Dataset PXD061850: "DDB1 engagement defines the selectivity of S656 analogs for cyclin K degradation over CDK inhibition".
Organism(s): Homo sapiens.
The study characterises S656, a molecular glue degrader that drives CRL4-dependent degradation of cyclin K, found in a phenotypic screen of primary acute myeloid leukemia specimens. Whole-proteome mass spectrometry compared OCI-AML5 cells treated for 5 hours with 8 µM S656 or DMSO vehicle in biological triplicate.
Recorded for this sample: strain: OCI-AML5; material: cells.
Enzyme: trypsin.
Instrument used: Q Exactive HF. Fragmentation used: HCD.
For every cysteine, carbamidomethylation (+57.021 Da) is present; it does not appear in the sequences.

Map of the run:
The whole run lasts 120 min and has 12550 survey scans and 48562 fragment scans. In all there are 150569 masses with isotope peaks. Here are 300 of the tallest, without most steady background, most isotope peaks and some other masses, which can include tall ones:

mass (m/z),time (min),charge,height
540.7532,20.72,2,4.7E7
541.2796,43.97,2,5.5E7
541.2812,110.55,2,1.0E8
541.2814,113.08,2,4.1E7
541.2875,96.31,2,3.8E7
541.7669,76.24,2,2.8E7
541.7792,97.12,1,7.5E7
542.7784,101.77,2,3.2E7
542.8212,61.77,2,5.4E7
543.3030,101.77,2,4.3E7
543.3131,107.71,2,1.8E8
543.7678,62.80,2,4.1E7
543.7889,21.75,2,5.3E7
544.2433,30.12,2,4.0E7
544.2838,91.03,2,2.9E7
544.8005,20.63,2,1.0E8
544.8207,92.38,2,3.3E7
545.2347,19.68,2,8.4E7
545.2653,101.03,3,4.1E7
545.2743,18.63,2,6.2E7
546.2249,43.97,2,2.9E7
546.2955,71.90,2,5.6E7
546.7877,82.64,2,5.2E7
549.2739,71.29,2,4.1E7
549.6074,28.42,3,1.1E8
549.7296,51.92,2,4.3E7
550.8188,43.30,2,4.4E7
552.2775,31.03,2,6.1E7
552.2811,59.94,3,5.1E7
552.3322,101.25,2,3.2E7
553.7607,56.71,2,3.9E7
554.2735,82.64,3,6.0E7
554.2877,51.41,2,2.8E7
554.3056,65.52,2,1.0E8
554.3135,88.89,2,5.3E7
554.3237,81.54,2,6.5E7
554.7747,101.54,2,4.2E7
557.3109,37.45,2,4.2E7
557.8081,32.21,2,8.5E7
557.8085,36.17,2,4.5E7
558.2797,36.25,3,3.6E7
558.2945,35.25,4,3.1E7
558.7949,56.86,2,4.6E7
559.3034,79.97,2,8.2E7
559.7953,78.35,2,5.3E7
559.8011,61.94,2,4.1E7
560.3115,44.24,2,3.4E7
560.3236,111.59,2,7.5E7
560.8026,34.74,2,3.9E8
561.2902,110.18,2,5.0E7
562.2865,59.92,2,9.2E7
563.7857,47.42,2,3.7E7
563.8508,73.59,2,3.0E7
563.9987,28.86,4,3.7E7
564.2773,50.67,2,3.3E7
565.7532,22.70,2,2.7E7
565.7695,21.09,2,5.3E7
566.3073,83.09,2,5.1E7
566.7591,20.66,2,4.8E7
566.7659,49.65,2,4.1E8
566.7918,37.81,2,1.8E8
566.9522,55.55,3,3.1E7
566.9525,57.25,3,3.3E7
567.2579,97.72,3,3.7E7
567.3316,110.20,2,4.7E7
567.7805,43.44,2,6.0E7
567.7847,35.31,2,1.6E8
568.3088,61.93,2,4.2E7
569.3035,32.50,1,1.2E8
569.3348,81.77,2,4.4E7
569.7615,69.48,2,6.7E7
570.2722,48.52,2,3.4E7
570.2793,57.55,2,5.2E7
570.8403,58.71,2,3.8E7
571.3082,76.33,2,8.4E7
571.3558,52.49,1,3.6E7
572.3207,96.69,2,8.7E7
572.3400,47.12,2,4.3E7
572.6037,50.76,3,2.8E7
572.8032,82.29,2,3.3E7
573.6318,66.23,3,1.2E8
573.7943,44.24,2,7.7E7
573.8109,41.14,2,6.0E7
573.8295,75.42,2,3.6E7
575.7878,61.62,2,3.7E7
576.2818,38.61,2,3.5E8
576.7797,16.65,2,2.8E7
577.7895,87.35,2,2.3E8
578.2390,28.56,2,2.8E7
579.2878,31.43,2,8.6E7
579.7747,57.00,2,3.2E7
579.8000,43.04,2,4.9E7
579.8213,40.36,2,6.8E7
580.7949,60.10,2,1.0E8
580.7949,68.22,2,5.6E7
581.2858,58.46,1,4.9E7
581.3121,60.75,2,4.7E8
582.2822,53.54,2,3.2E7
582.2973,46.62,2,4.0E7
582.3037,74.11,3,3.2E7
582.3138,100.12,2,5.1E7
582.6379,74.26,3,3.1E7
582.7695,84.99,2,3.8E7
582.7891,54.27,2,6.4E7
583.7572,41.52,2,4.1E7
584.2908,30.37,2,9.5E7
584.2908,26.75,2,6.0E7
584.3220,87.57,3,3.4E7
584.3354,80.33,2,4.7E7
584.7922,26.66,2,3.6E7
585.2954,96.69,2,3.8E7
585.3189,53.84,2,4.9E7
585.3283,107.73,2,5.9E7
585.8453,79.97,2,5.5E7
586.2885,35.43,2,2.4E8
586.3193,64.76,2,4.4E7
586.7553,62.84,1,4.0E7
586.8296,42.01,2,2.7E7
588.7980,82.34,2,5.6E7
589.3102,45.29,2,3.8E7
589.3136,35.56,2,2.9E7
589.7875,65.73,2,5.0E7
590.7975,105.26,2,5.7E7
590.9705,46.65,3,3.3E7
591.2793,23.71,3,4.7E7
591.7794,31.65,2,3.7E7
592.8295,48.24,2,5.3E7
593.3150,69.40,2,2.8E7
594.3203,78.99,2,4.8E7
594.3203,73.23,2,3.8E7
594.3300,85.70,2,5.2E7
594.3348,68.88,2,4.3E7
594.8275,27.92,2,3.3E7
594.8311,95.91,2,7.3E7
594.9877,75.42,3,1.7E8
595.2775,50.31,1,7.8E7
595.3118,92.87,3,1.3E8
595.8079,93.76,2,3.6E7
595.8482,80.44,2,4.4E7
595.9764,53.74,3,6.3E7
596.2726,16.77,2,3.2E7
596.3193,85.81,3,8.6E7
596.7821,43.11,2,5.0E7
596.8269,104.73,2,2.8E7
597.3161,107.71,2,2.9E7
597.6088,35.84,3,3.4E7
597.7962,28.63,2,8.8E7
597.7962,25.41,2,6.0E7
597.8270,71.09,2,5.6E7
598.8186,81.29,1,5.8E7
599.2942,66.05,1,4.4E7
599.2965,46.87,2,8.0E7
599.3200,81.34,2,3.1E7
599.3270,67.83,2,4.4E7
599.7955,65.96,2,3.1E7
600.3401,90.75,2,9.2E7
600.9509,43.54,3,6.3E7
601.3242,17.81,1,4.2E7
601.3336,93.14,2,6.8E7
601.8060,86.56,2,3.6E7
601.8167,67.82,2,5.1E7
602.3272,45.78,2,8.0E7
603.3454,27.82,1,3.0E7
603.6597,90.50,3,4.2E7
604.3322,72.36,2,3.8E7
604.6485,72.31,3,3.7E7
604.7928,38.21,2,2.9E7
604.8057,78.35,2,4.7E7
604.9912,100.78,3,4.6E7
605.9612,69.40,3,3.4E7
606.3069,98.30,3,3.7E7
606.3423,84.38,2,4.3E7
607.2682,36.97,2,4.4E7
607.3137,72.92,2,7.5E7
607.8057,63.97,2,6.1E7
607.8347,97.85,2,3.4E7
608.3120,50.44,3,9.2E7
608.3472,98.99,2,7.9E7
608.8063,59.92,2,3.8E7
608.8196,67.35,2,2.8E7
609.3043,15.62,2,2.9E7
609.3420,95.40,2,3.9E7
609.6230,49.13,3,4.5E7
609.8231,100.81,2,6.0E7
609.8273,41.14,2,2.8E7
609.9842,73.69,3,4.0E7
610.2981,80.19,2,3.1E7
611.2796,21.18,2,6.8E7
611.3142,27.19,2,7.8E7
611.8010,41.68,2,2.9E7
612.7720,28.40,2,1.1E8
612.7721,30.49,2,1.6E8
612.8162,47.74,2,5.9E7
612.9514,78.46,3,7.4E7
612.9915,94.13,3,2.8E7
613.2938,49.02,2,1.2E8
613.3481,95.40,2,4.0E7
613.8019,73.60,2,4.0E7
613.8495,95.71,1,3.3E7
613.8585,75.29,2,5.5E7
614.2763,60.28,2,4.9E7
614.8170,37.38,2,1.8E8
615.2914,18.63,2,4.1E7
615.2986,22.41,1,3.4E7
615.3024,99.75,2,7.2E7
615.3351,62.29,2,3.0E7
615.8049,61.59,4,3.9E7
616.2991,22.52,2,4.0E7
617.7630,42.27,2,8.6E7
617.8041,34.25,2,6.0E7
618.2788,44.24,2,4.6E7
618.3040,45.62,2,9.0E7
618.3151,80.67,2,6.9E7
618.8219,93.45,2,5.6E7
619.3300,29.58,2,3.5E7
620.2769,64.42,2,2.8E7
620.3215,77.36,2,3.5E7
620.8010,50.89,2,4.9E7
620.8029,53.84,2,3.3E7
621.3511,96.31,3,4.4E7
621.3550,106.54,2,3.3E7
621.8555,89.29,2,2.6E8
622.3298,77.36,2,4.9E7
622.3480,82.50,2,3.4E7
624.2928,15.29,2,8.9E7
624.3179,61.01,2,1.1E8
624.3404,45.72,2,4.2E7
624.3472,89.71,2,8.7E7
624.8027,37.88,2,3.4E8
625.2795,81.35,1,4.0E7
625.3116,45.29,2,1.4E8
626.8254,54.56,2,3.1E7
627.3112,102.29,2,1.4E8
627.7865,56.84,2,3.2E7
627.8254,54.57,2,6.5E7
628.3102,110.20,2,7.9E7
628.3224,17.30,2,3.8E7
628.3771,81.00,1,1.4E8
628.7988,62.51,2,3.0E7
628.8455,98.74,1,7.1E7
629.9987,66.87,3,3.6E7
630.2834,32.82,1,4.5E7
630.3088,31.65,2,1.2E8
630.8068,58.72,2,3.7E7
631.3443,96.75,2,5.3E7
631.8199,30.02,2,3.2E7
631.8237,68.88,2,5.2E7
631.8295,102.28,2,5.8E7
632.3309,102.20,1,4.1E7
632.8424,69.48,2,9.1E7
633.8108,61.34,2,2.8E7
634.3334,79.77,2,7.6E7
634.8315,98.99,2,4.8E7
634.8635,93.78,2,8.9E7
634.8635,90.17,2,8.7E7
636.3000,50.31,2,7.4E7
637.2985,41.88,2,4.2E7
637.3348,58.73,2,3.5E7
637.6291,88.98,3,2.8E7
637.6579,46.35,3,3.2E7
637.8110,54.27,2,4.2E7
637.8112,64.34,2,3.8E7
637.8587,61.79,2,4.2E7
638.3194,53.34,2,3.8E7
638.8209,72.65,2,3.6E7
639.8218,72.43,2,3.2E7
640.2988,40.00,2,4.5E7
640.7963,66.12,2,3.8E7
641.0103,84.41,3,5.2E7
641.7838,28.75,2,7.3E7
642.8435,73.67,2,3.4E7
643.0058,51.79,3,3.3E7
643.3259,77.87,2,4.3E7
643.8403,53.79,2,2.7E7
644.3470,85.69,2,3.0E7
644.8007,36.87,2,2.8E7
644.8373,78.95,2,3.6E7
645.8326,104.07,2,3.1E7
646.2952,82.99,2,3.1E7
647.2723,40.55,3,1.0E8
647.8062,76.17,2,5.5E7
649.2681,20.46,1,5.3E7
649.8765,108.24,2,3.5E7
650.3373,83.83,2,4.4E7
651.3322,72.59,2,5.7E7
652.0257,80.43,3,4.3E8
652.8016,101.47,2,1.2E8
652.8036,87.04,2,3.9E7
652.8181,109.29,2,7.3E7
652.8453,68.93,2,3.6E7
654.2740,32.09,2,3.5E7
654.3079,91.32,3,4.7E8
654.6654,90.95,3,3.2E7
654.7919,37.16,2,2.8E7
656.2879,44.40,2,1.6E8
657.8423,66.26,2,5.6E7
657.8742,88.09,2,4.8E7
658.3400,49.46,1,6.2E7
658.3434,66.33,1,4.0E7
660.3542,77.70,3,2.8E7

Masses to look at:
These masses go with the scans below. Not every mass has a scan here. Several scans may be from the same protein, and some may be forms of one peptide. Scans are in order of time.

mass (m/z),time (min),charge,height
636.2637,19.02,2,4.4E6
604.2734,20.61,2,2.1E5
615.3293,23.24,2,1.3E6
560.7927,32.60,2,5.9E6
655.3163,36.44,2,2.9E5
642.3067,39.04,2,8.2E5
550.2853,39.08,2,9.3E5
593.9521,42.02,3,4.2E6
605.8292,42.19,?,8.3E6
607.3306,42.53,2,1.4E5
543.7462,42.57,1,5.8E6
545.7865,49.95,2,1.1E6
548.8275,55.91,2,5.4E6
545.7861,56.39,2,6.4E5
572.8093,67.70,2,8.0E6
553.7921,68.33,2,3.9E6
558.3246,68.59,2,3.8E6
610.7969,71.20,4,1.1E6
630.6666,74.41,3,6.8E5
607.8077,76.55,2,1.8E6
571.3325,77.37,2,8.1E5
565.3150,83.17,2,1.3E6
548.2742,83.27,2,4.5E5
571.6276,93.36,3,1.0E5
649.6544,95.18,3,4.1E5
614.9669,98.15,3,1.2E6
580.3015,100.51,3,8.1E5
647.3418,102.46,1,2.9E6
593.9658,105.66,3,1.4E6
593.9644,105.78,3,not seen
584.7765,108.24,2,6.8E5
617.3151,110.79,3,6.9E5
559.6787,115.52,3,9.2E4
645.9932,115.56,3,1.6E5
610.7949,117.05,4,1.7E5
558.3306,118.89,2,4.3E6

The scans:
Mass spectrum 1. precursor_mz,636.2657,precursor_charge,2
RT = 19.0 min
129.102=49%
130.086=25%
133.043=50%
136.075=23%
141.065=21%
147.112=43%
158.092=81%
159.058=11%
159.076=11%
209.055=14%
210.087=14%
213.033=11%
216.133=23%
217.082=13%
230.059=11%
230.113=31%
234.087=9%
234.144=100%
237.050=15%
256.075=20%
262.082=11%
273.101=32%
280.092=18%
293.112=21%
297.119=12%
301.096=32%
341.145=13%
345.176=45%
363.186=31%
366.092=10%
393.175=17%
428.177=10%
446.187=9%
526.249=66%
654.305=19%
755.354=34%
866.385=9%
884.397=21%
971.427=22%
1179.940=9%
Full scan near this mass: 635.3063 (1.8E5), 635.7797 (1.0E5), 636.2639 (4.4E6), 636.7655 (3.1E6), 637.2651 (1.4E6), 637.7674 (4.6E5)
Assignment: (+26)-NCSETQYESK
Estimated confidence: probable, 90%
Lower-ranked matches: nothing close
Protein: 14-3-3 protein gamma (YWHAG, P61981)
Identified fragments:
129.102 → y1-H2O
130.086 → y1-NH3
133.043 → immonium C(cam)
136.075 → immonium Y
141.065 → b1
147.112 → y1
216.133 → y2-H2O
217.082 → SE internal
230.113 → TQ internal
234.144 → y2
273.101 → a2
293.112 → YE internal
301.096 → b2
345.176 → y3-H2O
363.186 → y3
393.175 → TQY internal
446.187 → SETQ internal
526.249 → y4
654.305 → y5
755.354 → y6
866.385 → y7-H2O
884.397 → y7
971.427 → y8

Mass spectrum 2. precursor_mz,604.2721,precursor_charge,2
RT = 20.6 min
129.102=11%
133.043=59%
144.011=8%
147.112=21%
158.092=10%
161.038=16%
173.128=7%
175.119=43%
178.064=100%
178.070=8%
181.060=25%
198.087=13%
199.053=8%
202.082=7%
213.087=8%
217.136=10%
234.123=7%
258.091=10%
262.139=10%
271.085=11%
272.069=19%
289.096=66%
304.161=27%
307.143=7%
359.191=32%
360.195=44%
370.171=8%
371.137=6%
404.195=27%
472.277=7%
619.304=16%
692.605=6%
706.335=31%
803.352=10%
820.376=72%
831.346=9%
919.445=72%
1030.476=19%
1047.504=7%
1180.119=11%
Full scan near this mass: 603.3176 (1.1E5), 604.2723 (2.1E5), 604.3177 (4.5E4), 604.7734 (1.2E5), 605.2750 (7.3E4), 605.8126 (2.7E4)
Assignment: CQVNSSVEER
Estimated confidence: secure, 99%
Lower-ranked matches: nothing close
Protein: Anillin (ANLN, Q9NQW6)
Identified fragments:
133.043 → a1
158.092 → y1-NH3
175.119 → y1
202.082 → NS internal
271.085 → b2-H2O
272.069 → b2-NH3
289.096 → b2
304.161 → y2
371.137 → b3-NH3
619.304 → y5
706.335 → y6
803.352 → y7-NH3
820.376 → y7
919.445 → y8
1030.476 → y9-NH3
1047.504 → y9

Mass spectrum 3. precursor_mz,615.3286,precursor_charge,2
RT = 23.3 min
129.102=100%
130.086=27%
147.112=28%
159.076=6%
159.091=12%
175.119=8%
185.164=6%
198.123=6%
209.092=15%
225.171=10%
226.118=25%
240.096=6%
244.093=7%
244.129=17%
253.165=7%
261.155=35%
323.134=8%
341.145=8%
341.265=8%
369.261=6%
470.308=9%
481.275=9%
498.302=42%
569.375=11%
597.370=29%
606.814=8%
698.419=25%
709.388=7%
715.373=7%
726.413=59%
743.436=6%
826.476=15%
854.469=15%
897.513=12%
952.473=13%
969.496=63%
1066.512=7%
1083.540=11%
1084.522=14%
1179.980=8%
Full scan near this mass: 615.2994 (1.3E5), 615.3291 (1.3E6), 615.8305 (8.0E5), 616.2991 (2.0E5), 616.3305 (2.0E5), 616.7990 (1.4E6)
Assignment: RIVEVEQDNK
Estimated confidence: secure, 99%
Lower-ranked matches: nothing close
Protein: Rho GTPase-activating protein 45 (ARHGAP45, Q92619)
Identified fragments:
129.102 → y1-H2O
130.086 → y1-NH3
147.112 → y1
244.093 → QD internal
244.129 → y2-NH3
253.165 → b2-NH3
261.155 → y2
341.265 → a3
369.261 → b3
470.308 → a4
481.275 → b4-NH3
498.302 → b4
569.375 → a5
597.370 → b5
606.814 → p-NH3^2+
698.419 → a6
709.388 → b6-NH3
726.413 → b6
826.476 → a7
854.469 → b7
952.473 → b8-NH3
969.496 → b8
1066.512 → b9-NH3
1083.540 → b9

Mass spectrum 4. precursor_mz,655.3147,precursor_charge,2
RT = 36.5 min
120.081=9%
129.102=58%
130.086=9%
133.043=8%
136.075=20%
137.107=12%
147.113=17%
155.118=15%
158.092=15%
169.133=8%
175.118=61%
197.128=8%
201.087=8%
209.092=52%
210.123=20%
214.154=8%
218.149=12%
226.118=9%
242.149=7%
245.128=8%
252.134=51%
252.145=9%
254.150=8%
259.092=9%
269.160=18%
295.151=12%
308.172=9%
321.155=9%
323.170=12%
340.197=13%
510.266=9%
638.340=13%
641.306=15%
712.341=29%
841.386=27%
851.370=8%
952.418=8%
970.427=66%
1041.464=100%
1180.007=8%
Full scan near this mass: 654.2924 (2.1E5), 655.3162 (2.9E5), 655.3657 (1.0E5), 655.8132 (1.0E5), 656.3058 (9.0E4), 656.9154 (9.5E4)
Assignment: (+26)-NKAEEAMATYR
Estimated confidence: probable, 85%
Lower-ranked matches: something else (outside chance, 15%)
Protein: Rho GTPase-activating protein 45 (ARHGAP45, Q92619)
Identified fragments:
136.075 → immonium Y
158.092 → y1-NH3
175.118 → y1
201.087 → AE internal
252.134 → b2-NH3
259.092 → EE internal
269.160 → b2
321.155 → y5^2+
323.170 → b3-NH3
340.197 → b3
510.266 → y4
641.306 → y5
712.341 → y6
841.386 → y7
952.418 → y8-H2O
970.427 → y8
1041.464 → y9

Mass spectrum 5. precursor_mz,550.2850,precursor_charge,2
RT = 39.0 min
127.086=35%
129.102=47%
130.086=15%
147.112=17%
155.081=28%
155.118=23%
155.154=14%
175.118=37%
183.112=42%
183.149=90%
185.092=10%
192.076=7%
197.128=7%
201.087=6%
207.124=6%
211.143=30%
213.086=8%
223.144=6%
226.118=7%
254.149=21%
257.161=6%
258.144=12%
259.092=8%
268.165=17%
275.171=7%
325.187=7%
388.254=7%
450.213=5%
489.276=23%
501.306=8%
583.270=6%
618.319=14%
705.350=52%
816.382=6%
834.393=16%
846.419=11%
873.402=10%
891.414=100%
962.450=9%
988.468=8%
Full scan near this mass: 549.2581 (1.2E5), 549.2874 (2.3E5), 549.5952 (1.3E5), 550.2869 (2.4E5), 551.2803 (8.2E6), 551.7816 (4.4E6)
Assignment: (+26)-VGAAEEELQK
Estimated confidence: probable, 90%
Lower-ranked matches: nothing close
Protein: Ribosome-binding protein 1 (RRBP1, Q9P2E9)
Identified fragments:
129.102 → y1-H2O
130.086 → y1-NH3
147.112 → y1
155.118 → a2
183.112 → b2
254.149 → b3
257.161 → y2-H2O
258.144 → y2-NH3
275.171 → y2
325.187 → b4
388.254 → y3
583.270 → b6
846.419 → y7

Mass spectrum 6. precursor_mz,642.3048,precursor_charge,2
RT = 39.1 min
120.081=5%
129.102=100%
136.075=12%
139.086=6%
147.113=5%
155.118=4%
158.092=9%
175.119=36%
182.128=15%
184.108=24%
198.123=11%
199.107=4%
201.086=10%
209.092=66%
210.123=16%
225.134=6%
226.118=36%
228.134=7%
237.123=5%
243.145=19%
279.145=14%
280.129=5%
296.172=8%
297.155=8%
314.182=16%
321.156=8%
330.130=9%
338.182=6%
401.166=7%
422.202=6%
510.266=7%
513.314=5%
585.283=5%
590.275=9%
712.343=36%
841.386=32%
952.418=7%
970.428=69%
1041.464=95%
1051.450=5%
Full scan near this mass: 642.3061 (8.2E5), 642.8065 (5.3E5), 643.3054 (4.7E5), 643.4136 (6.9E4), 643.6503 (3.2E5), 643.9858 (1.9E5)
Relative to scan 4, this peptide measures about 26.02 Da lighter. Shared peaks include scan 4's y1, y4, y5^2+, y6, y7, y8 and y9. Shifted by that mass: that scan's b2 to 243.145, b3 to 314.182.
Assignment: NKAEEAMATYR
Estimated confidence: secure, 99%
Lower-ranked matches: nothing close
Protein: Rho GTPase-activating protein 45 (ARHGAP45, Q92619)
Identified fragments:
136.075 → immonium Y
158.092 → y1-NH3
175.119 → y1
201.086 → AE internal
225.134 → b2-H2O
226.118 → b2-NH3
243.145 → b2
296.172 → b3-H2O
297.155 → b3-NH3
314.182 → b3
321.156 → y5^2+
330.130 → AEE internal
338.182 → y2
401.166 → AEEA internal
422.202 → y3-NH3
510.266 → y4
585.283 → y10^2+
712.343 → y6
841.386 → y7
952.418 → y8-H2O
970.428 → y8
1041.464 → y9

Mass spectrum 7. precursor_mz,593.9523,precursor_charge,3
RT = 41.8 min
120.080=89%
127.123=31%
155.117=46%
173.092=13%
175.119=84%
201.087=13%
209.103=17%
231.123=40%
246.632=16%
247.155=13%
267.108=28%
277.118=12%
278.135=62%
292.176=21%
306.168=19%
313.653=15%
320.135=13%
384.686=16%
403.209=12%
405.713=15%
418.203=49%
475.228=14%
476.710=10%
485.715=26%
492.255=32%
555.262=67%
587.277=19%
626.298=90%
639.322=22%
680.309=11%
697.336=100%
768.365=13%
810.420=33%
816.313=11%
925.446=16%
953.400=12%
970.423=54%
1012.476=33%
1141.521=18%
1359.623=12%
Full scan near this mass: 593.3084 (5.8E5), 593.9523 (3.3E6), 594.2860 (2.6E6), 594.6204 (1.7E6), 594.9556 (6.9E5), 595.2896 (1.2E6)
Assignment: (+26)-KHEAFESDLAAHQDR
Estimated confidence: probable, 90%
Lower-ranked matches: nothing close
Protein: Alpha-actinin-4 (ACTN4, O43707) (or a close relative)
Identified fragments:
120.080 → immonium F
127.123 → a1
155.117 → b1
173.092 → EA-CO internal
175.119 → y1
201.087 → EA internal
209.103 → AH internal
246.632 → b4^2+
267.108 → HE internal
277.118 → FE internal
278.135 → y4^2+
292.176 → b2
313.653 → y5^2+
384.686 → b6^2+
403.209 → b3-H2O
405.713 → y7^2+
418.203 → y3
475.228 → b4-NH3
476.710 → b8-H2O^2+
485.715 → b8^2+
492.255 → b4
555.262 → y4
626.298 → y5
639.322 → b5
697.336 → y6
768.365 → b6
810.420 → y7
925.446 → y8
953.400 → b8-NH3
970.423 → b8
1012.476 → y9
1141.521 → y10
1359.623 → y12

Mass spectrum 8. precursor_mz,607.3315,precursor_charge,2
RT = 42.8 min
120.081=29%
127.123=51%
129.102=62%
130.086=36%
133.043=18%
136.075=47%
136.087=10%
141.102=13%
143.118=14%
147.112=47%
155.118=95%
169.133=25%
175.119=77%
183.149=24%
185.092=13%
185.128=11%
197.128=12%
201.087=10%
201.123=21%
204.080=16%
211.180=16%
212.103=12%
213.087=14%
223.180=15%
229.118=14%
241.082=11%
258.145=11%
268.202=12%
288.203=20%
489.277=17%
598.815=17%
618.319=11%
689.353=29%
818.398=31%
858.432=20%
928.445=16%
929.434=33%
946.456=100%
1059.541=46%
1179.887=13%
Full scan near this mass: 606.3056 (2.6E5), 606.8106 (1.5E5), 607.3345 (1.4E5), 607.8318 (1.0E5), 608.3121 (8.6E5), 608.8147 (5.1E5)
Assignment: (+26)-KLQEAESNLR
Estimated confidence: probable, 90%
Lower-ranked matches: nothing close
Protein: Rho GTPase-activating protein 45 (ARHGAP45, Q92619)
Identified fragments:
127.123 → a1
155.118 → b1
175.119 → y1
201.087 → EA internal
268.202 → b2
288.203 → y2
489.277 → y4
598.815 → p-NH3^2+
618.319 → y5
689.353 → y6
818.398 → y7
928.445 → y8-H2O
929.434 → y8-NH3
946.456 → y8
1059.541 → y9

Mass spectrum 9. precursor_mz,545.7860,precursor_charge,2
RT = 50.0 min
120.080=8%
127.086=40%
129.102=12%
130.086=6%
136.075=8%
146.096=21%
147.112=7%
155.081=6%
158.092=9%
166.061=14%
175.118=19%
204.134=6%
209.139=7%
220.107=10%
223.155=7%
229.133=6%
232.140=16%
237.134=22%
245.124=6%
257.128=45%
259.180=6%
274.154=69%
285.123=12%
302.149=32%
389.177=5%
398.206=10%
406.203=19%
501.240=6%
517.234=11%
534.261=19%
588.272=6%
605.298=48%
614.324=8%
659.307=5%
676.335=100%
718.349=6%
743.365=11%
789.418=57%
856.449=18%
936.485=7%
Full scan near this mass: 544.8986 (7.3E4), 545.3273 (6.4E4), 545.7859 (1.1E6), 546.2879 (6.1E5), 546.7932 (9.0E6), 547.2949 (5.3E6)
Assignment: (+26)-QFIAAQGSSR
Estimated confidence: probable, 85%
Lower-ranked matches: something else (outside chance, 15%)
Protein: Bifunctional glutamate/proline--tRNA ligase (EPRS1, P07814)
Identified fragments:
120.080 → immonium F
127.086 → a1
155.081 → b1
158.092 → y1-NH3
175.118 → y1
245.124 → y2-NH3
274.154 → a2
285.123 → b2-NH3
302.149 → b2
389.177 → y4-NH3
398.206 → b3-NH3
406.203 → y4
517.234 → y5-NH3
534.261 → y5
588.272 → y6-NH3
605.298 → y6
659.307 → y7-NH3
676.335 → y7
789.418 → y8
936.485 → y9

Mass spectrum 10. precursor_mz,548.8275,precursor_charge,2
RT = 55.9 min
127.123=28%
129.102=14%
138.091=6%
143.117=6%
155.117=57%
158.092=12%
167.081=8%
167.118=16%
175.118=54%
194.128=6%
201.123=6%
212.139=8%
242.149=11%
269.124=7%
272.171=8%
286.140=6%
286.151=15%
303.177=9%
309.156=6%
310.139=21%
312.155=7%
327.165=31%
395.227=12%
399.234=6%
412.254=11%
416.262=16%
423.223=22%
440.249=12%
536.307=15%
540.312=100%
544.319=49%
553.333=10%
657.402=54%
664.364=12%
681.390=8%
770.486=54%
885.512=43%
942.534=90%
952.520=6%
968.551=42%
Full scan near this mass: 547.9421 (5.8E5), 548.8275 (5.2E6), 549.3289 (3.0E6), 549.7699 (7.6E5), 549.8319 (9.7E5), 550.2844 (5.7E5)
Assignment: (+26)-KGDIIQLQR
Estimated confidence: probable, 90%
Lower-ranked matches: nothing close
Protein: Bifunctional glutamate/proline--tRNA ligase (EPRS1, P07814)
Identified fragments:
127.123 → a1
155.117 → b1
158.092 → y1-NH3
175.118 → y1
194.128 → b2-H2O
212.139 → b2
242.149 → IQ internal
286.140 → GDI internal
286.151 → y2-NH3
303.177 → y2
309.156 → b3-H2O
310.139 → b3-NH3
327.165 → b3
399.234 → y3-NH3
412.254 → a4
416.262 → y3
423.223 → b4-NH3
440.249 → b4
536.307 → b5-NH3
540.312 → p-NH3^2+
544.319 → y4
553.333 → b5
657.402 → y5
664.364 → b6-NH3
681.390 → b6
770.486 → y6
885.512 → y7
942.534 → y8

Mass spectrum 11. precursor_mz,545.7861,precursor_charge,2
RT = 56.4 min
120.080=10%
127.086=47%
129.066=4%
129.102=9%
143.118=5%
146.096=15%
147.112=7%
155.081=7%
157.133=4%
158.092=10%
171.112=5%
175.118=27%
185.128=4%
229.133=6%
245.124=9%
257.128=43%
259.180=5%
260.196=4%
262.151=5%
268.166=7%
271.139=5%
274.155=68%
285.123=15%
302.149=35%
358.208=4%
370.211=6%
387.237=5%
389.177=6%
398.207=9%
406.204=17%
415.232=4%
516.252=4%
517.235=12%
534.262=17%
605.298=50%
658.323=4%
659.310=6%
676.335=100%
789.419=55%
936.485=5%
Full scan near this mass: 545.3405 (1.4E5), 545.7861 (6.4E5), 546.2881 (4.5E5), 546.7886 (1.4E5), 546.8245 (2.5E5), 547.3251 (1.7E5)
The same precursor as scan 9, but 6 min later. Recurring here: scan 9's b2, y1, y4, y5, y6, y7, y8 and y9.
Assignment: (+26)-QFIAAQGSSR
Estimated confidence: probable, 90%
Lower-ranked matches: nothing close
Protein: Bifunctional glutamate/proline--tRNA ligase (EPRS1, P07814)
Identified fragments:
120.080 → immonium F
127.086 → a1
155.081 → b1
157.133 → IA-CO internal
158.092 → y1-NH3
175.118 → y1
185.128 → IA internal
245.124 → y2-NH3
262.151 → y2
271.139 → AAQ internal
274.155 → a2
285.123 → b2-NH3
302.149 → b2
387.237 → a3
389.177 → y4-NH3
398.207 → b3-NH3
406.204 → y4
415.232 → b3
516.252 → y5-H2O
517.235 → y5-NH3
534.262 → y5
605.298 → y6
658.323 → y7-H2O
659.310 → y7-NH3
676.335 → y7
789.419 → y8
936.485 → y9

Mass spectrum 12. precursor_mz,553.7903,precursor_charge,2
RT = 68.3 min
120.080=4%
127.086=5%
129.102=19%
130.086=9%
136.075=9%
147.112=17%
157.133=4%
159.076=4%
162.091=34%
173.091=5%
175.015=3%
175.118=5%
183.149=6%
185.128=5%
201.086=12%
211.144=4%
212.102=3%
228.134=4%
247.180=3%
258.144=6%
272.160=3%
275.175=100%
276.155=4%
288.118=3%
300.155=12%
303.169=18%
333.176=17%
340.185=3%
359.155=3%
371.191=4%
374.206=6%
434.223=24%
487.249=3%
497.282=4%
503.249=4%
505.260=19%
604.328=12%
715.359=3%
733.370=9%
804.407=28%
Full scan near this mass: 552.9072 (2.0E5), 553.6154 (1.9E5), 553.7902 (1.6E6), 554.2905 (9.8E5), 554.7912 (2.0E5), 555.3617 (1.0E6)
Assignment: (+26)-YLAEVATGEK
Estimated confidence: probable, 85%
Lower-ranked matches: something else (outside chance, 15%)
Protein: 14-3-3 protein gamma (YWHAG, P61981)
Identified fragments:
129.102 → y1-H2O
130.086 → y1-NH3
136.075 → immonium Y
147.112 → y1
157.133 → LA-CO internal
159.076 → TG internal
162.091 → a1
173.091 → AT internal
185.128 → LA internal
201.086 → AE internal
258.144 → y2-H2O
272.160 → VAT internal
275.175 → a2
276.155 → y2
288.118 → TGE internal
300.155 → AEV internal
303.169 → b2
333.176 → y3
359.155 → ATGE internal
371.191 → AEVA internal
374.206 → b3
434.223 → y4
487.249 → y5-H2O
503.249 → b4
505.260 → y5
604.328 → y6
715.359 → y7-H2O
733.370 → y7
804.407 → y8

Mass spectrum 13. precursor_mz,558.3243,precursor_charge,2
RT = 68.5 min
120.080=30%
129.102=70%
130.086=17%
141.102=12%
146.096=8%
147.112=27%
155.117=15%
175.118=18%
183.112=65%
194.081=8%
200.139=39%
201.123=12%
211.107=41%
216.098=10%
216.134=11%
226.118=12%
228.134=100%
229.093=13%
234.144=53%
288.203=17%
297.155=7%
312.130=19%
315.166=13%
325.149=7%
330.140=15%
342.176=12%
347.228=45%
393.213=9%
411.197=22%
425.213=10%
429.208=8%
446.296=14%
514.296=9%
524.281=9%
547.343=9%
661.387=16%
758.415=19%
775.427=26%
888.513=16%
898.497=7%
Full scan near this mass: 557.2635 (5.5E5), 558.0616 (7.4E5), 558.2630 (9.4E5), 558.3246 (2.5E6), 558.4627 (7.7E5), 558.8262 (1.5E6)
Assignment: LNLNNTVLSK
Estimated confidence: secure, 99%
Lower-ranked matches: nothing close
Protein: Bifunctional glutamate/proline--tRNA ligase (EPRS1, P07814)
Identified fragments:
129.102 → y1-H2O
130.086 → y1-NH3
147.112 → y1
183.112 → TV-H2O internal
200.139 → a2
201.123 → TV internal
211.107 → b2-NH3
216.098 → NT internal
216.134 → y2-H2O
228.134 → b2
229.093 → NN internal
234.144 → y2
297.155 → NTV-H2O internal
312.130 → NNT-H2O internal
315.166 → NTV internal
330.140 → NNT internal
342.176 → NLN internal
347.228 → y3
429.208 → NNTV internal
446.296 → y4
547.343 → y5
661.387 → y6
775.427 → y7
888.513 → y8

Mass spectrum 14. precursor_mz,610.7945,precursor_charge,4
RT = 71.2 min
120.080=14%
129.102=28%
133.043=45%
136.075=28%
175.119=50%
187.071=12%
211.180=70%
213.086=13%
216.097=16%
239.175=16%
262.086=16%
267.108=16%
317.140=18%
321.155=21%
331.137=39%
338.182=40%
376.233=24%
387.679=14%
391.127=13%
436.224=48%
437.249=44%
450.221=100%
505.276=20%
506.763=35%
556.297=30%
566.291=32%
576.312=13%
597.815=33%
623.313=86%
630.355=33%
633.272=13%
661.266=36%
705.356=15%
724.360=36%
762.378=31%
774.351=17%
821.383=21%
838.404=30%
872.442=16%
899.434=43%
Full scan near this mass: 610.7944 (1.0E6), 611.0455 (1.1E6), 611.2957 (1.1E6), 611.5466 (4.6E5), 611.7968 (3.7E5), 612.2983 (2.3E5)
Assignment: (+26)-VLHEAEGHIVTCETNTGEVYR
Estimated confidence: probable, 90%
Lower-ranked matches: nothing close
Protein: Small nuclear ribonucleoprotein Sm D3 (SNRPD3, P62318)
Identified fragments:
133.043 → immonium C(cam)
136.075 → immonium Y
175.119 → y1
187.071 → EG internal
211.180 → a2
216.097 → TN internal
239.175 → b2
262.086 → TC internal
267.108 → HE internal
321.155 → y2-NH3
338.182 → y2
376.233 → b3
391.127 → TCE internal
437.249 → y3
450.221 → b8^2+
505.276 → b4
506.763 → b9^2+
556.297 → b10^2+
566.291 → y4
576.312 → b5
597.815 → b11-H2O^2+
623.313 → y5
705.356 → b6
724.360 → y6
762.378 → b7
821.383 → y7-NH3
838.404 → y7
899.434 → b8

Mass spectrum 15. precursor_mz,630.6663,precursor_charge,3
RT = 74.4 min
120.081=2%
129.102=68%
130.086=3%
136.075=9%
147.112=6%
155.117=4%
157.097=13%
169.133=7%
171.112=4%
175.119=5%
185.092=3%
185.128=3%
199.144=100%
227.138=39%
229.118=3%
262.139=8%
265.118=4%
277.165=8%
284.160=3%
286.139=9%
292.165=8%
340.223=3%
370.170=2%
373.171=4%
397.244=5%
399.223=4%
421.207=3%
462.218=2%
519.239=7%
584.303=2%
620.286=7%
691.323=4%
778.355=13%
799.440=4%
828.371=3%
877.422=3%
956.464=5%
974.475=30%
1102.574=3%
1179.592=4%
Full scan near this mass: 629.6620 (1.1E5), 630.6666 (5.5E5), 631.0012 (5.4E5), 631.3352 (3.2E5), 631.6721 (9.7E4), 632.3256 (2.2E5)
Assignment: (+26)-SLIGVEYKPVSATGAEDK
Estimated confidence: probable, 85%
Lower-ranked matches: something else (outside chance, 15%)
Protein: Bifunctional glutamate/proline--tRNA ligase (EPRS1, P07814)
Identified fragments:
129.102 → y1-H2O
130.086 → y1-NH3
136.075 → immonium Y
147.112 → y1
157.097 → GV internal
171.112 → IG internal
199.144 → a2
227.138 → b2
229.118 → VE internal
262.139 → y2
284.160 → PVS internal
286.139 → GVE internal
292.165 → YK internal
340.223 → b3
373.171 → y3-H2O
397.244 → b4
399.223 → IGVE internal
421.207 → EYK internal
462.218 → y4
519.239 → y5
620.286 → y6
691.323 → y7
778.355 → y8
877.422 → y9
956.464 → y10-H2O
974.475 → y10
1102.574 → y11

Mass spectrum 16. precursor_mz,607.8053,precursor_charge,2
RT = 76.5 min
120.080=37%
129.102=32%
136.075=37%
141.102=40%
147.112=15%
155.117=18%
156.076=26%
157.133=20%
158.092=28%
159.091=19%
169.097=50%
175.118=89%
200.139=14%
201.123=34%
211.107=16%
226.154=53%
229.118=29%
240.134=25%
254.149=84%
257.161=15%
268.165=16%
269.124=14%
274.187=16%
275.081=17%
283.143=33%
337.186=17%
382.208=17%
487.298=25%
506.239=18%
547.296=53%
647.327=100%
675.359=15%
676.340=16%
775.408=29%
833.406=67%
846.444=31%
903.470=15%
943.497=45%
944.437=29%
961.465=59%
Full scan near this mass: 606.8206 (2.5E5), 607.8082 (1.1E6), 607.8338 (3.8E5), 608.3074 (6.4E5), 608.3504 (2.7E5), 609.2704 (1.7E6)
Assignment: (+26)-LNQWCNVVR
Estimated confidence: probable, 85%
Lower-ranked matches: something else (outside chance, 15%)
Protein: Bifunctional glutamate/proline--tRNA ligase (EPRS1, P07814)
Identified fragments:
158.092 → y1-NH3
159.091 → immonium W
175.118 → y1
226.154 → a2
254.149 → b2
257.161 → y2-NH3
274.187 → y2
275.081 → CN internal
382.208 → b3
487.298 → y4
647.327 → y5
833.406 → y6
944.437 → y7-NH3
961.465 → y7

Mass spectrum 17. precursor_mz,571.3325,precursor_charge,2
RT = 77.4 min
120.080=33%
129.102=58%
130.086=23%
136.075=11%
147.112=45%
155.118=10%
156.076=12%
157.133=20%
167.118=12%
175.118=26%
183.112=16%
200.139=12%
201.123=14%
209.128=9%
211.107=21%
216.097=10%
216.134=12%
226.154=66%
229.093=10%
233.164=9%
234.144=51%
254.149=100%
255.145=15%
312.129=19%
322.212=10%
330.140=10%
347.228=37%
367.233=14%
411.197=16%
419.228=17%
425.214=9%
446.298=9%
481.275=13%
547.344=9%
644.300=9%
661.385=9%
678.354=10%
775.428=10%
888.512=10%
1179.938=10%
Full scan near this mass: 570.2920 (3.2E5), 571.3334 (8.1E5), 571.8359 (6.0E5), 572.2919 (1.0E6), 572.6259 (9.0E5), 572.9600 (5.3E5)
Against scan 13, the neutral mass is about 26.02 Da heavier. The peaks in common include scan 13's y1, y2, y3, y4, y5, y6, y7 and y8. Moved by the same mass: scan 13's b2 to 254.149.
Assignment: (+26)-LNLNNTVLSK
Estimated confidence: probable, 90%
Lower-ranked matches: nothing close
Protein: Bifunctional glutamate/proline--tRNA ligase (EPRS1, P07814)
Identified fragments:
129.102 → y1-H2O
130.086 → y1-NH3
147.112 → y1
183.112 → TV-H2O internal
201.123 → TV internal
216.097 → NT internal
216.134 → y2-H2O
226.154 → a2
229.093 → NN internal
234.144 → y2
254.149 → b2
312.129 → NNT-H2O internal
330.140 → NNT internal
347.228 → y3
367.233 → b3
446.298 → y4
481.275 → b4
547.344 → y5
661.385 → y6
678.354 → b6-H2O
775.428 → y7
888.512 → y8

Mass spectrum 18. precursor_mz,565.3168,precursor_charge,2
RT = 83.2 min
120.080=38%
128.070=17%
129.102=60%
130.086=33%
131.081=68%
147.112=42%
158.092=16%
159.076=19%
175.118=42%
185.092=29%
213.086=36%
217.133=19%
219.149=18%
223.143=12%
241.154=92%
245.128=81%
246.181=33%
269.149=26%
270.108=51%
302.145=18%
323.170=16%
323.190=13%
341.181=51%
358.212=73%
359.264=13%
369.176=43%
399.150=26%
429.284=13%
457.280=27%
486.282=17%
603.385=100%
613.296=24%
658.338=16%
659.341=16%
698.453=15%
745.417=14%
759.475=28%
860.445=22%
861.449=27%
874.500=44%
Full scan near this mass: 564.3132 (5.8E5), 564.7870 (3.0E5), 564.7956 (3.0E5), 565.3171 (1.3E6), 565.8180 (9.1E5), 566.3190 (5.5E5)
Assignment: SAPDGVPFIVK
Estimated confidence: secure, 99%
Lower-ranked matches: nothing close
Protein: Rho GTPase-activating protein 45 (ARHGAP45, Q92619)
Identified fragments:
120.080 → immonium F
129.102 → y1-H2O
130.086 → y1-NH3
131.081 → a2
147.112 → y1
159.076 → b2
246.181 → y2
270.108 → PDG internal
358.212 → PFI internal
359.264 → y3
369.176 → PDGV internal
457.280 → VPFI internal
486.282 → y9^2+
603.385 → y5
613.296 → PDGVPF internal
759.475 → y7
874.500 → y8

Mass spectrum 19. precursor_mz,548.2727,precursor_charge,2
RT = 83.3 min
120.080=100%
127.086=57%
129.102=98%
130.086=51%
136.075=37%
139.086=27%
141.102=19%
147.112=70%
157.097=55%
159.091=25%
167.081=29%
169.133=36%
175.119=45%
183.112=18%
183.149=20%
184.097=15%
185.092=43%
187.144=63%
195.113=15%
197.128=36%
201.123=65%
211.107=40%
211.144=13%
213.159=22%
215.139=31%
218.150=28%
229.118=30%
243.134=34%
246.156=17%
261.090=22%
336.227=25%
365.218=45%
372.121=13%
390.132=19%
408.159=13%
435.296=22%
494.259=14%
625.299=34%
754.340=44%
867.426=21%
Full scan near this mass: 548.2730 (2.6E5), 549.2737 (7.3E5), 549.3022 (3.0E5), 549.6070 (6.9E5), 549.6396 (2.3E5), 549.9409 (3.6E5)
Assignment: (+26)-TTLEMEFAK
Estimated confidence: probable, 85%
Lower-ranked matches: something else (outside chance, 15%)
Protein: Rho GTPase-activating protein 45 (ARHGAP45, Q92619)
Identified fragments:
120.080 → immonium F
129.102 → y1-H2O
130.086 → y1-NH3
147.112 → y1
201.123 → a2
211.107 → b2-H2O
218.150 → y2
229.118 → b2
365.218 → y3
372.121 → EME-H2O internal
390.132 → EME internal
408.159 → MEF internal
494.259 → y4
625.299 → y5
754.340 → y6
867.426 → y7

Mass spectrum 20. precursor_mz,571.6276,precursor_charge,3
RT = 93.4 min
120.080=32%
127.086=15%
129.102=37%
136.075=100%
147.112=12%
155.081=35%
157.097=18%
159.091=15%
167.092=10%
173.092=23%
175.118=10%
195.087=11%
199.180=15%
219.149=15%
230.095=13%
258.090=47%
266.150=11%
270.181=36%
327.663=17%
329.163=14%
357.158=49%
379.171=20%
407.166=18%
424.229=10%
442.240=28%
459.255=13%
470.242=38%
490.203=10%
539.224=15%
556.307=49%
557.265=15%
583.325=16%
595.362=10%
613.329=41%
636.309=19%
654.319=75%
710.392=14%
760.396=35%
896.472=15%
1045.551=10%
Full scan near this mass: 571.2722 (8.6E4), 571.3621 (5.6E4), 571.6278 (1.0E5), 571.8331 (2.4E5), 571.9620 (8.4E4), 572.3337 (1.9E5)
Assignment: EAPCVLIYIPDGHTK
Estimated confidence: probable, 90%
Lower-ranked matches: nothing close
Protein: Bifunctional glutamate/proline--tRNA ligase (EPRS1, P07814)
Identified fragments:
129.102 → y1-H2O
136.075 → immonium Y
147.112 → y1
173.092 → a2
327.663 → y6^2+
357.158 → PCV internal
407.166 → PDGH internal
424.229 → y4-H2O
442.240 → y4
470.242 → PCVL internal
539.224 → b5-H2O
557.265 → y5
583.325 → PCVLI internal
636.309 → y6-H2O
654.319 → y6
Further peaks fit a co-eluting peptide: GVLLFGPPGTGK/2 at m/z 571.83, with b2 157.097, b3 270.181, y5 459.255, y6 556.307, y7 613.329, y8 760.396

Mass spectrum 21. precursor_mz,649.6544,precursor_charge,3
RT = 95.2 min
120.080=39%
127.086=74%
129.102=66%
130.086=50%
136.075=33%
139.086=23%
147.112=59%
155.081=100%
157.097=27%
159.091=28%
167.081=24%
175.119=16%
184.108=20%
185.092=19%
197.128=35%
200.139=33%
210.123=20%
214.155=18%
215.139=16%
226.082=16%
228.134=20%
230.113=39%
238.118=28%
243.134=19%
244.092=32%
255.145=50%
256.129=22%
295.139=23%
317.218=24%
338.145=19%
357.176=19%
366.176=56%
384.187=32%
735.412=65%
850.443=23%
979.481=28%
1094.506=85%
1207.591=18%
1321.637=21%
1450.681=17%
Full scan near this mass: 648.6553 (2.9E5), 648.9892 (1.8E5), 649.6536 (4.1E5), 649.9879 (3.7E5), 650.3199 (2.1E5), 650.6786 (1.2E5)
Assignment: (+26)-AGTQIENIDEDFRDGLK
Estimated confidence: probable, 90%
Lower-ranked matches: nothing close
Protein: Alpha-actinin-4 (ACTN4, O43707)
Identified fragments:
120.080 → immonium F
127.086 → a2
129.102 → y1-H2O
130.086 → y1-NH3
147.112 → y1
155.081 → b2
215.139 → IE-CO internal
226.082 → EN-H2O internal
228.134 → a3
230.113 → TQ internal
238.118 → b3-H2O
243.134 → IE internal
244.092 → EN internal
256.129 → b3
317.218 → y3
357.176 → IEN internal
366.176 → b4-H2O
384.187 → b4
735.412 → y6
850.443 → y7
979.481 → y8
1094.506 → y9
1207.591 → y10
1321.637 → y11
1450.681 → y12

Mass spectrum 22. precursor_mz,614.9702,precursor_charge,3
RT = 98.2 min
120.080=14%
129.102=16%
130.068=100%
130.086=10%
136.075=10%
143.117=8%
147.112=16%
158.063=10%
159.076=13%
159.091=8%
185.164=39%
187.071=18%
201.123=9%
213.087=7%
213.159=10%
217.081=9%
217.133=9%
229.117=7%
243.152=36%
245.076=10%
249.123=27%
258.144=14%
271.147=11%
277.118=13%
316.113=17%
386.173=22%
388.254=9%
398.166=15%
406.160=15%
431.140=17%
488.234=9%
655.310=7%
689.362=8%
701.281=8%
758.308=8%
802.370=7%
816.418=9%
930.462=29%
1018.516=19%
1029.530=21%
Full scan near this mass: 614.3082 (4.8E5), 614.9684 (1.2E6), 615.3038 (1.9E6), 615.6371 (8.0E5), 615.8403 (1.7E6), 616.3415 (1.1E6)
Assignment: (+26)-MLDAEDIVNTARPDEK
Estimated confidence: probable, 90%
Lower-ranked matches: nothing close
Protein: Alpha-actinin-4 (ACTN4, O43707)
Identified fragments:
129.102 → y1-H2O
130.068 → a1
130.086 → y1-NH3
147.112 → y1
158.063 → b1
159.076 → DA-CO internal
185.164 → IV-CO internal
187.071 → DA internal
201.123 → LD-CO internal
213.087 → PD internal
213.159 → IV internal
217.081 → ED-CO internal
229.117 → LD internal
243.152 → a2
245.076 → ED internal
258.144 → y2-H2O
271.147 → b2
316.113 → DAE internal
386.173 → b3
431.140 → DAED internal
488.234 → y4
701.281 → b6
816.418 → y7
930.462 → y8
1029.530 → y9

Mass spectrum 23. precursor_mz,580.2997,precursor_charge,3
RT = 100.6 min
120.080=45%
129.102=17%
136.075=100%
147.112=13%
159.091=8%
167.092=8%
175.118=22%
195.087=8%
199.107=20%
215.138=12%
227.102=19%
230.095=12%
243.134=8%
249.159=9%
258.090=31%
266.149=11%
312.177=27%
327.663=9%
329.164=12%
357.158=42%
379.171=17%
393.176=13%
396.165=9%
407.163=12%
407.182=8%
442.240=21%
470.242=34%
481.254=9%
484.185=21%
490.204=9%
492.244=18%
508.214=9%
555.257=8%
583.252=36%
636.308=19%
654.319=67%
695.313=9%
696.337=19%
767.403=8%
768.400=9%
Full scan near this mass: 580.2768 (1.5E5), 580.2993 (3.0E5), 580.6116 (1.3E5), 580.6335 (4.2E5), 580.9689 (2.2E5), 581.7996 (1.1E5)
Relative to scan 20, this peptide measures about 26.02 Da heavier. Shared peaks include that scan's y1, y4, y6 and y6^2+.
Assignment: (+26)-EAPCVLIYIPDGHTK
Estimated confidence: probable, 90%
Lower-ranked matches: nothing close
Protein: Bifunctional glutamate/proline--tRNA ligase (EPRS1, P07814)
Identified fragments:
129.102 → y1-H2O
136.075 → immonium Y
147.112 → y1
167.092 → GH-CO internal
195.087 → GH internal
199.107 → a2
227.102 → b2
230.095 → PC-CO internal
258.090 → PC internal
327.663 → y6^2+
357.158 → PCV internal
442.240 → y4
470.242 → PCVL internal
484.185 → b4
508.214 → PDGHT internal
555.257 → a5
583.252 → b5
636.308 → y6-H2O
654.319 → y6
696.337 → b6
767.403 → y7

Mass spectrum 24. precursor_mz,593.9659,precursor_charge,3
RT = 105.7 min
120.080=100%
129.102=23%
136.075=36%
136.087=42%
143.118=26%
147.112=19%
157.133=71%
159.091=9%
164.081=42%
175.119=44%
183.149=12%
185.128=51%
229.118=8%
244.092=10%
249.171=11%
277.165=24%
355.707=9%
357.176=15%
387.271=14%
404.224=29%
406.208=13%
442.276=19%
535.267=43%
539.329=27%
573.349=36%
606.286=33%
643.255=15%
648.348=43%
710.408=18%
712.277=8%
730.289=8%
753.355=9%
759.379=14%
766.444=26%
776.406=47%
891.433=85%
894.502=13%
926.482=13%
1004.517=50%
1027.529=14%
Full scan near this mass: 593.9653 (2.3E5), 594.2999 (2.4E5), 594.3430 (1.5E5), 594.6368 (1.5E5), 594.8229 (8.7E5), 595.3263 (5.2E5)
Assignment: (+26)-HLEEAFTSEHWLVR
Estimated confidence: probable, 85%
Lower-ranked matches: something else (outside chance, 15%)
Protein: Dolichyl-diphosphooligosaccharide--protein glycosyltransferase subunit STT3B (STT3B, Q8TCJ2)
Identified fragments:
120.080 → immonium F
136.087 → a1
159.091 → immonium W
164.081 → b1
175.119 → y1
249.171 → a2
277.165 → b2
355.707 → y5^2+
387.271 → y3
406.208 → b3
573.349 → y4
606.286 → b5
710.408 → y5
753.355 → b6
926.482 → y7
1027.529 → y8

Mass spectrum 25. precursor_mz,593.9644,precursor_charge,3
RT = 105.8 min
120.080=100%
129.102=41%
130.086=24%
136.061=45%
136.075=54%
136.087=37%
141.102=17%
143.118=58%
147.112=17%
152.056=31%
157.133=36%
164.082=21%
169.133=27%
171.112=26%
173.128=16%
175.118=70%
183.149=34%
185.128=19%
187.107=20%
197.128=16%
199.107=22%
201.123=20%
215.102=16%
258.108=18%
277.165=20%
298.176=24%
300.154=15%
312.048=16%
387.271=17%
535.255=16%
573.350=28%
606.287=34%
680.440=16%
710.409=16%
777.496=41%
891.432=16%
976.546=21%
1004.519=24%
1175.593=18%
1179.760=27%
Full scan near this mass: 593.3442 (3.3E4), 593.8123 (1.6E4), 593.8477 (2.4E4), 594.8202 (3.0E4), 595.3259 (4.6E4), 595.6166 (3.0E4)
Same precursor as scan 24 and at about the same time. Shared peaks include scan 24's b1, b2, b5, y1, y3, y4 and y5.
Assignment: (+26)-HLEEAFTSEHWLVR
Estimated confidence: favoured, 80%
Lower-ranked matches: something else (outside chance, 20%)
Protein: Dolichyl-diphosphooligosaccharide--protein glycosyltransferase subunit STT3B (STT3B, Q8TCJ2), if the peptide is right
Identified fragments:
120.080 → immonium F
136.087 → a1
164.082 → b1
175.118 → y1
277.165 → b2
387.271 → y3
535.255 → b4
573.350 → y4
606.287 → b5
710.409 → y5

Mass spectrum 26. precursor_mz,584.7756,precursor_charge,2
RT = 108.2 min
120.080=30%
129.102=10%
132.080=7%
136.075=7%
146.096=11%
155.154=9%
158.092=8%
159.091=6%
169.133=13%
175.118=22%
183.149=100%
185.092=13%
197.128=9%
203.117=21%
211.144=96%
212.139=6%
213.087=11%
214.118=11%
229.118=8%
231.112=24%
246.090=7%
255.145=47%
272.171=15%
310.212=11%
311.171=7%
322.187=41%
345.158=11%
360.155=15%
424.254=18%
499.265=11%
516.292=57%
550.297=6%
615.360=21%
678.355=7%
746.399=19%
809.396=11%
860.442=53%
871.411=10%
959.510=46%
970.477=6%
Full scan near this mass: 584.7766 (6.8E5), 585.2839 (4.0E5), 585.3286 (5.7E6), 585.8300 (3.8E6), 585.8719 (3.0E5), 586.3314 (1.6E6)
Assignment: (+26)-FGEMQLDFR
Estimated confidence: probable, 85%
Lower-ranked matches: something else (outside chance, 15%)
Protein: Dolichyl-diphosphooligosaccharide--protein glycosyltransferase subunit STT3B (STT3B, Q8TCJ2)
Identified fragments:
120.080 → immonium F
146.096 → a1
158.092 → y1-NH3
175.118 → y1
203.117 → a2
231.112 → b2
322.187 → y2
360.155 → b3
550.297 → y4
678.355 → y5
809.396 → y6

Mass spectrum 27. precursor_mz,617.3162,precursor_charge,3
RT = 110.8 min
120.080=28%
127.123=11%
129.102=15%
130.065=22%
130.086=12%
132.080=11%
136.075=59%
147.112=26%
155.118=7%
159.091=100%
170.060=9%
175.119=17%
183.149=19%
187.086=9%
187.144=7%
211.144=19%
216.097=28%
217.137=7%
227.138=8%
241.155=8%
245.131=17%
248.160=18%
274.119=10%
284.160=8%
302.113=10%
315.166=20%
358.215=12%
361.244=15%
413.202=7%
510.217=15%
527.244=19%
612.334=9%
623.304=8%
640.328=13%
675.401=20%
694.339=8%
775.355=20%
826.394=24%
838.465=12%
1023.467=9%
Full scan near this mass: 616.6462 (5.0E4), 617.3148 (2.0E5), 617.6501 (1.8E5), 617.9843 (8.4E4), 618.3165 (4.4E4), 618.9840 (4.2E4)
Assignment: (+26)-KEENLADWYSQVITK
Estimated confidence: probable, 90%
Lower-ranked matches: nothing close
Protein: Bifunctional glutamate/proline--tRNA ligase (EPRS1, P07814)
Identified fragments:
127.123 → a1
129.102 → y1-H2O
130.086 → y1-NH3
136.075 → immonium Y
147.112 → y1
155.118 → b1
159.091 → immonium W
216.097 → SQ internal
248.160 → y2
274.119 → DW-CO internal
284.160 → b2
302.113 → DW internal
315.166 → SQV internal
361.244 → y3
413.202 → b3
510.217 → b4-NH3
527.244 → b4
612.334 → a5
623.304 → b5-NH3
640.328 → b5
675.401 → y6
694.339 → b6-NH3
826.394 → b7
838.465 → y7

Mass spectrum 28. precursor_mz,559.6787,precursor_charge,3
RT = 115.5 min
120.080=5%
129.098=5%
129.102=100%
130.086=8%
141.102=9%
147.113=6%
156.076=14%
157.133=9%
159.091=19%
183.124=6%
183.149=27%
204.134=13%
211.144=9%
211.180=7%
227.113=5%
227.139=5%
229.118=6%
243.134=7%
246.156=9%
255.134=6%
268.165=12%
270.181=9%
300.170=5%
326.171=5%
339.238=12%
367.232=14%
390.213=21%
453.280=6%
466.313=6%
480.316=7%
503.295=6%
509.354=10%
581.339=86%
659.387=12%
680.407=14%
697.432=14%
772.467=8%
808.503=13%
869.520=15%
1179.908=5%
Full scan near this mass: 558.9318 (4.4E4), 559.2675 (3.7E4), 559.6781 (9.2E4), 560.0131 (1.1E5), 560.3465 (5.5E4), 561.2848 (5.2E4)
Assignment: (+26)-RGLIDVKPLGVIWGK
Estimated confidence: probable, 85%
Lower-ranked matches: something else (outside chance, 15%)
Protein: Ubiquitin-like domain-containing CTD phosphatase 1 (UBLCP1, Q8WVY7)
Identified fragments:
129.102 → y1-H2O
130.086 → y1-NH3
147.113 → y1
159.091 → immonium W
183.124 → b1
183.149 → PL-CO internal
204.134 → y2
211.144 → PL internal
229.118 → ID internal
268.165 → PLG internal
270.181 → LGV internal
300.170 → IW internal
339.238 → KPL internal
367.232 → PLGV internal
390.213 → y3
453.280 → b8^2+
466.313 → b4
480.316 → PLGVI internal
503.295 → y4
581.339 → b5
659.387 → y6
680.407 → b6
772.467 → y7
808.503 → b7
869.520 → y8

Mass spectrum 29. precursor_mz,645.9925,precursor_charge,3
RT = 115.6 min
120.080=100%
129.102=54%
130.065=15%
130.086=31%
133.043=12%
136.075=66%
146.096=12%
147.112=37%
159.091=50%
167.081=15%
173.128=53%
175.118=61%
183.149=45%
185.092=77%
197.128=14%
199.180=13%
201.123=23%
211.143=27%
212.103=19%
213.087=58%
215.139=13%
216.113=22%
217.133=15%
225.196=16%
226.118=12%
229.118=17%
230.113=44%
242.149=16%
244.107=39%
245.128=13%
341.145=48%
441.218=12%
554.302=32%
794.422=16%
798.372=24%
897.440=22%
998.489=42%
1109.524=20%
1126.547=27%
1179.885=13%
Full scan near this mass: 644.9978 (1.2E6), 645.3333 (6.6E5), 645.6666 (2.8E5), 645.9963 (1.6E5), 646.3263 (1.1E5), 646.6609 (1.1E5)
Assignment: (+26)-DAQIGWIQTVEDLHER
Estimated confidence: probable, 85%
Lower-ranked matches: something else (outside chance, 15%)
Protein: Rab3 GTPase-activating protein non-catalytic subunit (RAB3GAP2, Q9H2M9)
Identified fragments:
159.091 → immonium W
175.118 → y1
185.092 → a2
213.087 → b2
341.145 → b3
441.218 → y3
554.302 → y4
798.372 → y6
897.440 → y7
998.489 → y8
1109.524 → y9-NH3
1126.547 → y9

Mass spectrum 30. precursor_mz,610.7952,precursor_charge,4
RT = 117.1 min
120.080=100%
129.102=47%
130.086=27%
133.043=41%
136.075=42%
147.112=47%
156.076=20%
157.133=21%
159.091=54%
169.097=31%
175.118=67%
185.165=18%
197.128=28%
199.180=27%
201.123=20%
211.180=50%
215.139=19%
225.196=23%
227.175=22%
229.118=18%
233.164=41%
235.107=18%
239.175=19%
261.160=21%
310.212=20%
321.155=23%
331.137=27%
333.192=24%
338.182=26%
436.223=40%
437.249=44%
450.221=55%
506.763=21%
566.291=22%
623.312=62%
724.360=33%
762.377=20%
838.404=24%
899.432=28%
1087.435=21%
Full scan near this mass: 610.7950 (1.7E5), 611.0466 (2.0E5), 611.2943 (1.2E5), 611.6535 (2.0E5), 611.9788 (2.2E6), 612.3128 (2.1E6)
The same precursor as scan 14, but 46 min later. Shared peaks include that scan's b9^2+, y1, y2, y3, y4, y5, y6 and y7.
Assignment: (+26)-VLHEAEGHIVTCETNTGEVYR
Estimated confidence: probable, 85%
Lower-ranked matches: something else (outside chance, 15%)
Protein: Small nuclear ribonucleoprotein Sm D3 (SNRPD3, P62318)
Identified fragments:
133.043 → immonium C(cam)
136.075 → immonium Y
175.118 → y1
201.123 → VT internal
211.180 → a2
229.118 → EV internal
239.175 → b2
321.155 → y2-NH3
338.182 → y2
437.249 → y3
450.221 → b8^2+
506.763 → b9^2+
566.291 → y4
623.312 → y5
724.360 → y6
762.377 → b7
838.404 → y7
899.432 → b8

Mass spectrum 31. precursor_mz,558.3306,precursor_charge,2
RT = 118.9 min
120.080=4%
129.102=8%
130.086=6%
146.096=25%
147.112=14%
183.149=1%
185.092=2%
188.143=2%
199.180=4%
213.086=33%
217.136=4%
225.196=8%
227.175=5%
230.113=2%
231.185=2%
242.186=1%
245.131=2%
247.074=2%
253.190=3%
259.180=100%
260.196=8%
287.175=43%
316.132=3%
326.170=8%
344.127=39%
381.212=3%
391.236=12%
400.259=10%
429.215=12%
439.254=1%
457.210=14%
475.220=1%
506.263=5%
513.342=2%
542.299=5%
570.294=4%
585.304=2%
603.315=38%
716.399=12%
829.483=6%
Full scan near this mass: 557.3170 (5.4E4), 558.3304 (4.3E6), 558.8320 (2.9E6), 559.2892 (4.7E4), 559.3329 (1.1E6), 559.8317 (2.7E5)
Assignment: (+26)-FLILPDMLK
Estimated confidence: probable, 85%
Lower-ranked matches: something else (outside chance, 15%)
Protein: Small nuclear ribonucleoprotein Sm D3 (SNRPD3, P62318)
Identified fragments:
120.080 → immonium F
129.102 → y1-H2O
130.086 → y1-NH3
146.096 → a1
147.112 → y1
185.092 → PD-CO internal
199.180 → LI-CO internal
213.086 → PD internal
217.136 → ML-CO internal
227.175 → LI internal
242.186 → y2-H2O
245.131 → ML internal
247.074 → DM internal
259.180 → a2
260.196 → y2
287.175 → b2
326.170 → LPD internal
344.127 → PDM internal
391.236 → y3
400.259 → b3
439.254 → ILPD internal
457.210 → LPDM internal
506.263 → y4
513.342 → b4
585.304 → y5-H2O
603.315 → y5
716.399 → y6
829.483 → y7

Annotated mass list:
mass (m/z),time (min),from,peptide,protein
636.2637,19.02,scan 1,(+26)-NCSETQYESK,YWHAG
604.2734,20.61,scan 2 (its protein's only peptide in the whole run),CQVNSSVEER,ANLN (rests on one peptide)
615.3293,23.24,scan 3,RIVEVEQDNK,ARHGAP45
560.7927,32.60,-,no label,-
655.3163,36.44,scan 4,(+26)-NKAEEAMATYR,ARHGAP45
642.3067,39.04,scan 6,NKAEEAMATYR,ARHGAP45
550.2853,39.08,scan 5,(+26)-VGAAEEELQK,RRBP1
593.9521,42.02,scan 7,(+26)-KHEAFESDLAAHQDR,ACTN4 (or a close relative)
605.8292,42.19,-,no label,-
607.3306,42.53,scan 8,(+26)-KLQEAESNLR,ARHGAP45
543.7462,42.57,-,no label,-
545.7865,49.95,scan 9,(+26)-QFIAAQGSSR,EPRS1
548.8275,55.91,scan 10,(+26)-KGDIIQLQR,EPRS1
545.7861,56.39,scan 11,(+26)-QFIAAQGSSR,EPRS1
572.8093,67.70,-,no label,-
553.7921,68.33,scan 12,(+26)-YLAEVATGEK,YWHAG
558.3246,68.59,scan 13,LNLNNTVLSK,EPRS1
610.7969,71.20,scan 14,(+26)-VLHEAEGHIVTCETNTGEVYR,SNRPD3
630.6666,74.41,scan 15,(+26)-SLIGVEYKPVSATGAEDK,EPRS1
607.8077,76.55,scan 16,(+26)-LNQWCNVVR,EPRS1
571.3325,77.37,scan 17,(+26)-LNLNNTVLSK,EPRS1
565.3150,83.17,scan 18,SAPDGVPFIVK,ARHGAP45
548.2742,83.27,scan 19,(+26)-TTLEMEFAK,ARHGAP45
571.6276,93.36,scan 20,EAPCVLIYIPDGHTK,EPRS1
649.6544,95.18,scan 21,(+26)-AGTQIENIDEDFRDGLK,ACTN4
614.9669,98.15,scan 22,(+26)-MLDAEDIVNTARPDEK,ACTN4
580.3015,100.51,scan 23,(+26)-EAPCVLIYIPDGHTK,EPRS1
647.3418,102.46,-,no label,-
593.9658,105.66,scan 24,(+26)-HLEEAFTSEHWLVR,STT3B
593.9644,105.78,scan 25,(+26)-HLEEAFTSEHWLVR (uncertain),"STT3B, if the peptide is right"
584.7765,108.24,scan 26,(+26)-FGEMQLDFR,STT3B
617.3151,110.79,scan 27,(+26)-KEENLADWYSQVITK,EPRS1
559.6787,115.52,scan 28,(+26)-RGLIDVKPLGVIWGK,UBLCP1
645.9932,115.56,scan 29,(+26)-DAQIGWIQTVEDLHER,RAB3GAP2
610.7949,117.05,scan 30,(+26)-VLHEAEGHIVTCETNTGEVYR,SNRPD3
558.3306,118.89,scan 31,(+26)-FLILPDMLK,SNRPD3

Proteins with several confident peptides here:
- Scans 1 and 12: 2 peptides of 14-3-3 protein gamma (YWHAG, P61981). These scans cover residues 111-120 and 133-142 of its 247 residues.
- Scans 3, 4, 6, 8, 18 and 19: 5 peptides of Rho GTPase-activating protein 45 (ARHGAP45, Q92619). These scans cover residues 307-315, 394-403, 457-467, 769-779 and 915-924 of its 1136 residues.
- Scans 7, 21 and 22: 3 peptides of Alpha-actinin-4 (ACTN4, O43707). These scans cover residues 67-83, 240-255 and 455-469 of its 911 residues. 1 of the peptides could also come from a close relative.
- Scans 9, 10, 11, 13, 15, 16, 17, 20, 23 and 27: 7 peptides of Bifunctional glutamate/proline--tRNA ligase (EPRS1, P07814). These scans cover residues 426-435, 473-482, 666-674, 694-708, 944-961, 1020-1034 and 1144-1152 of its 1512 residues.
- Scans 14, 30 and 31: 2 peptides of Small nuclear ribonucleoprotein Sm D3 (SNRPD3, P62318). These scans cover residues 9-29 and 70-78 of its 126 residues.
- Scans 24 and 26: 2 peptides of Dolichyl-diphosphooligosaccharide--protein glycosyltransferase subunit STT3B (STT3B, Q8TCJ2). These scans cover residues 725-733 and 755-768 of its 826 residues. Scan 25 may belong here too.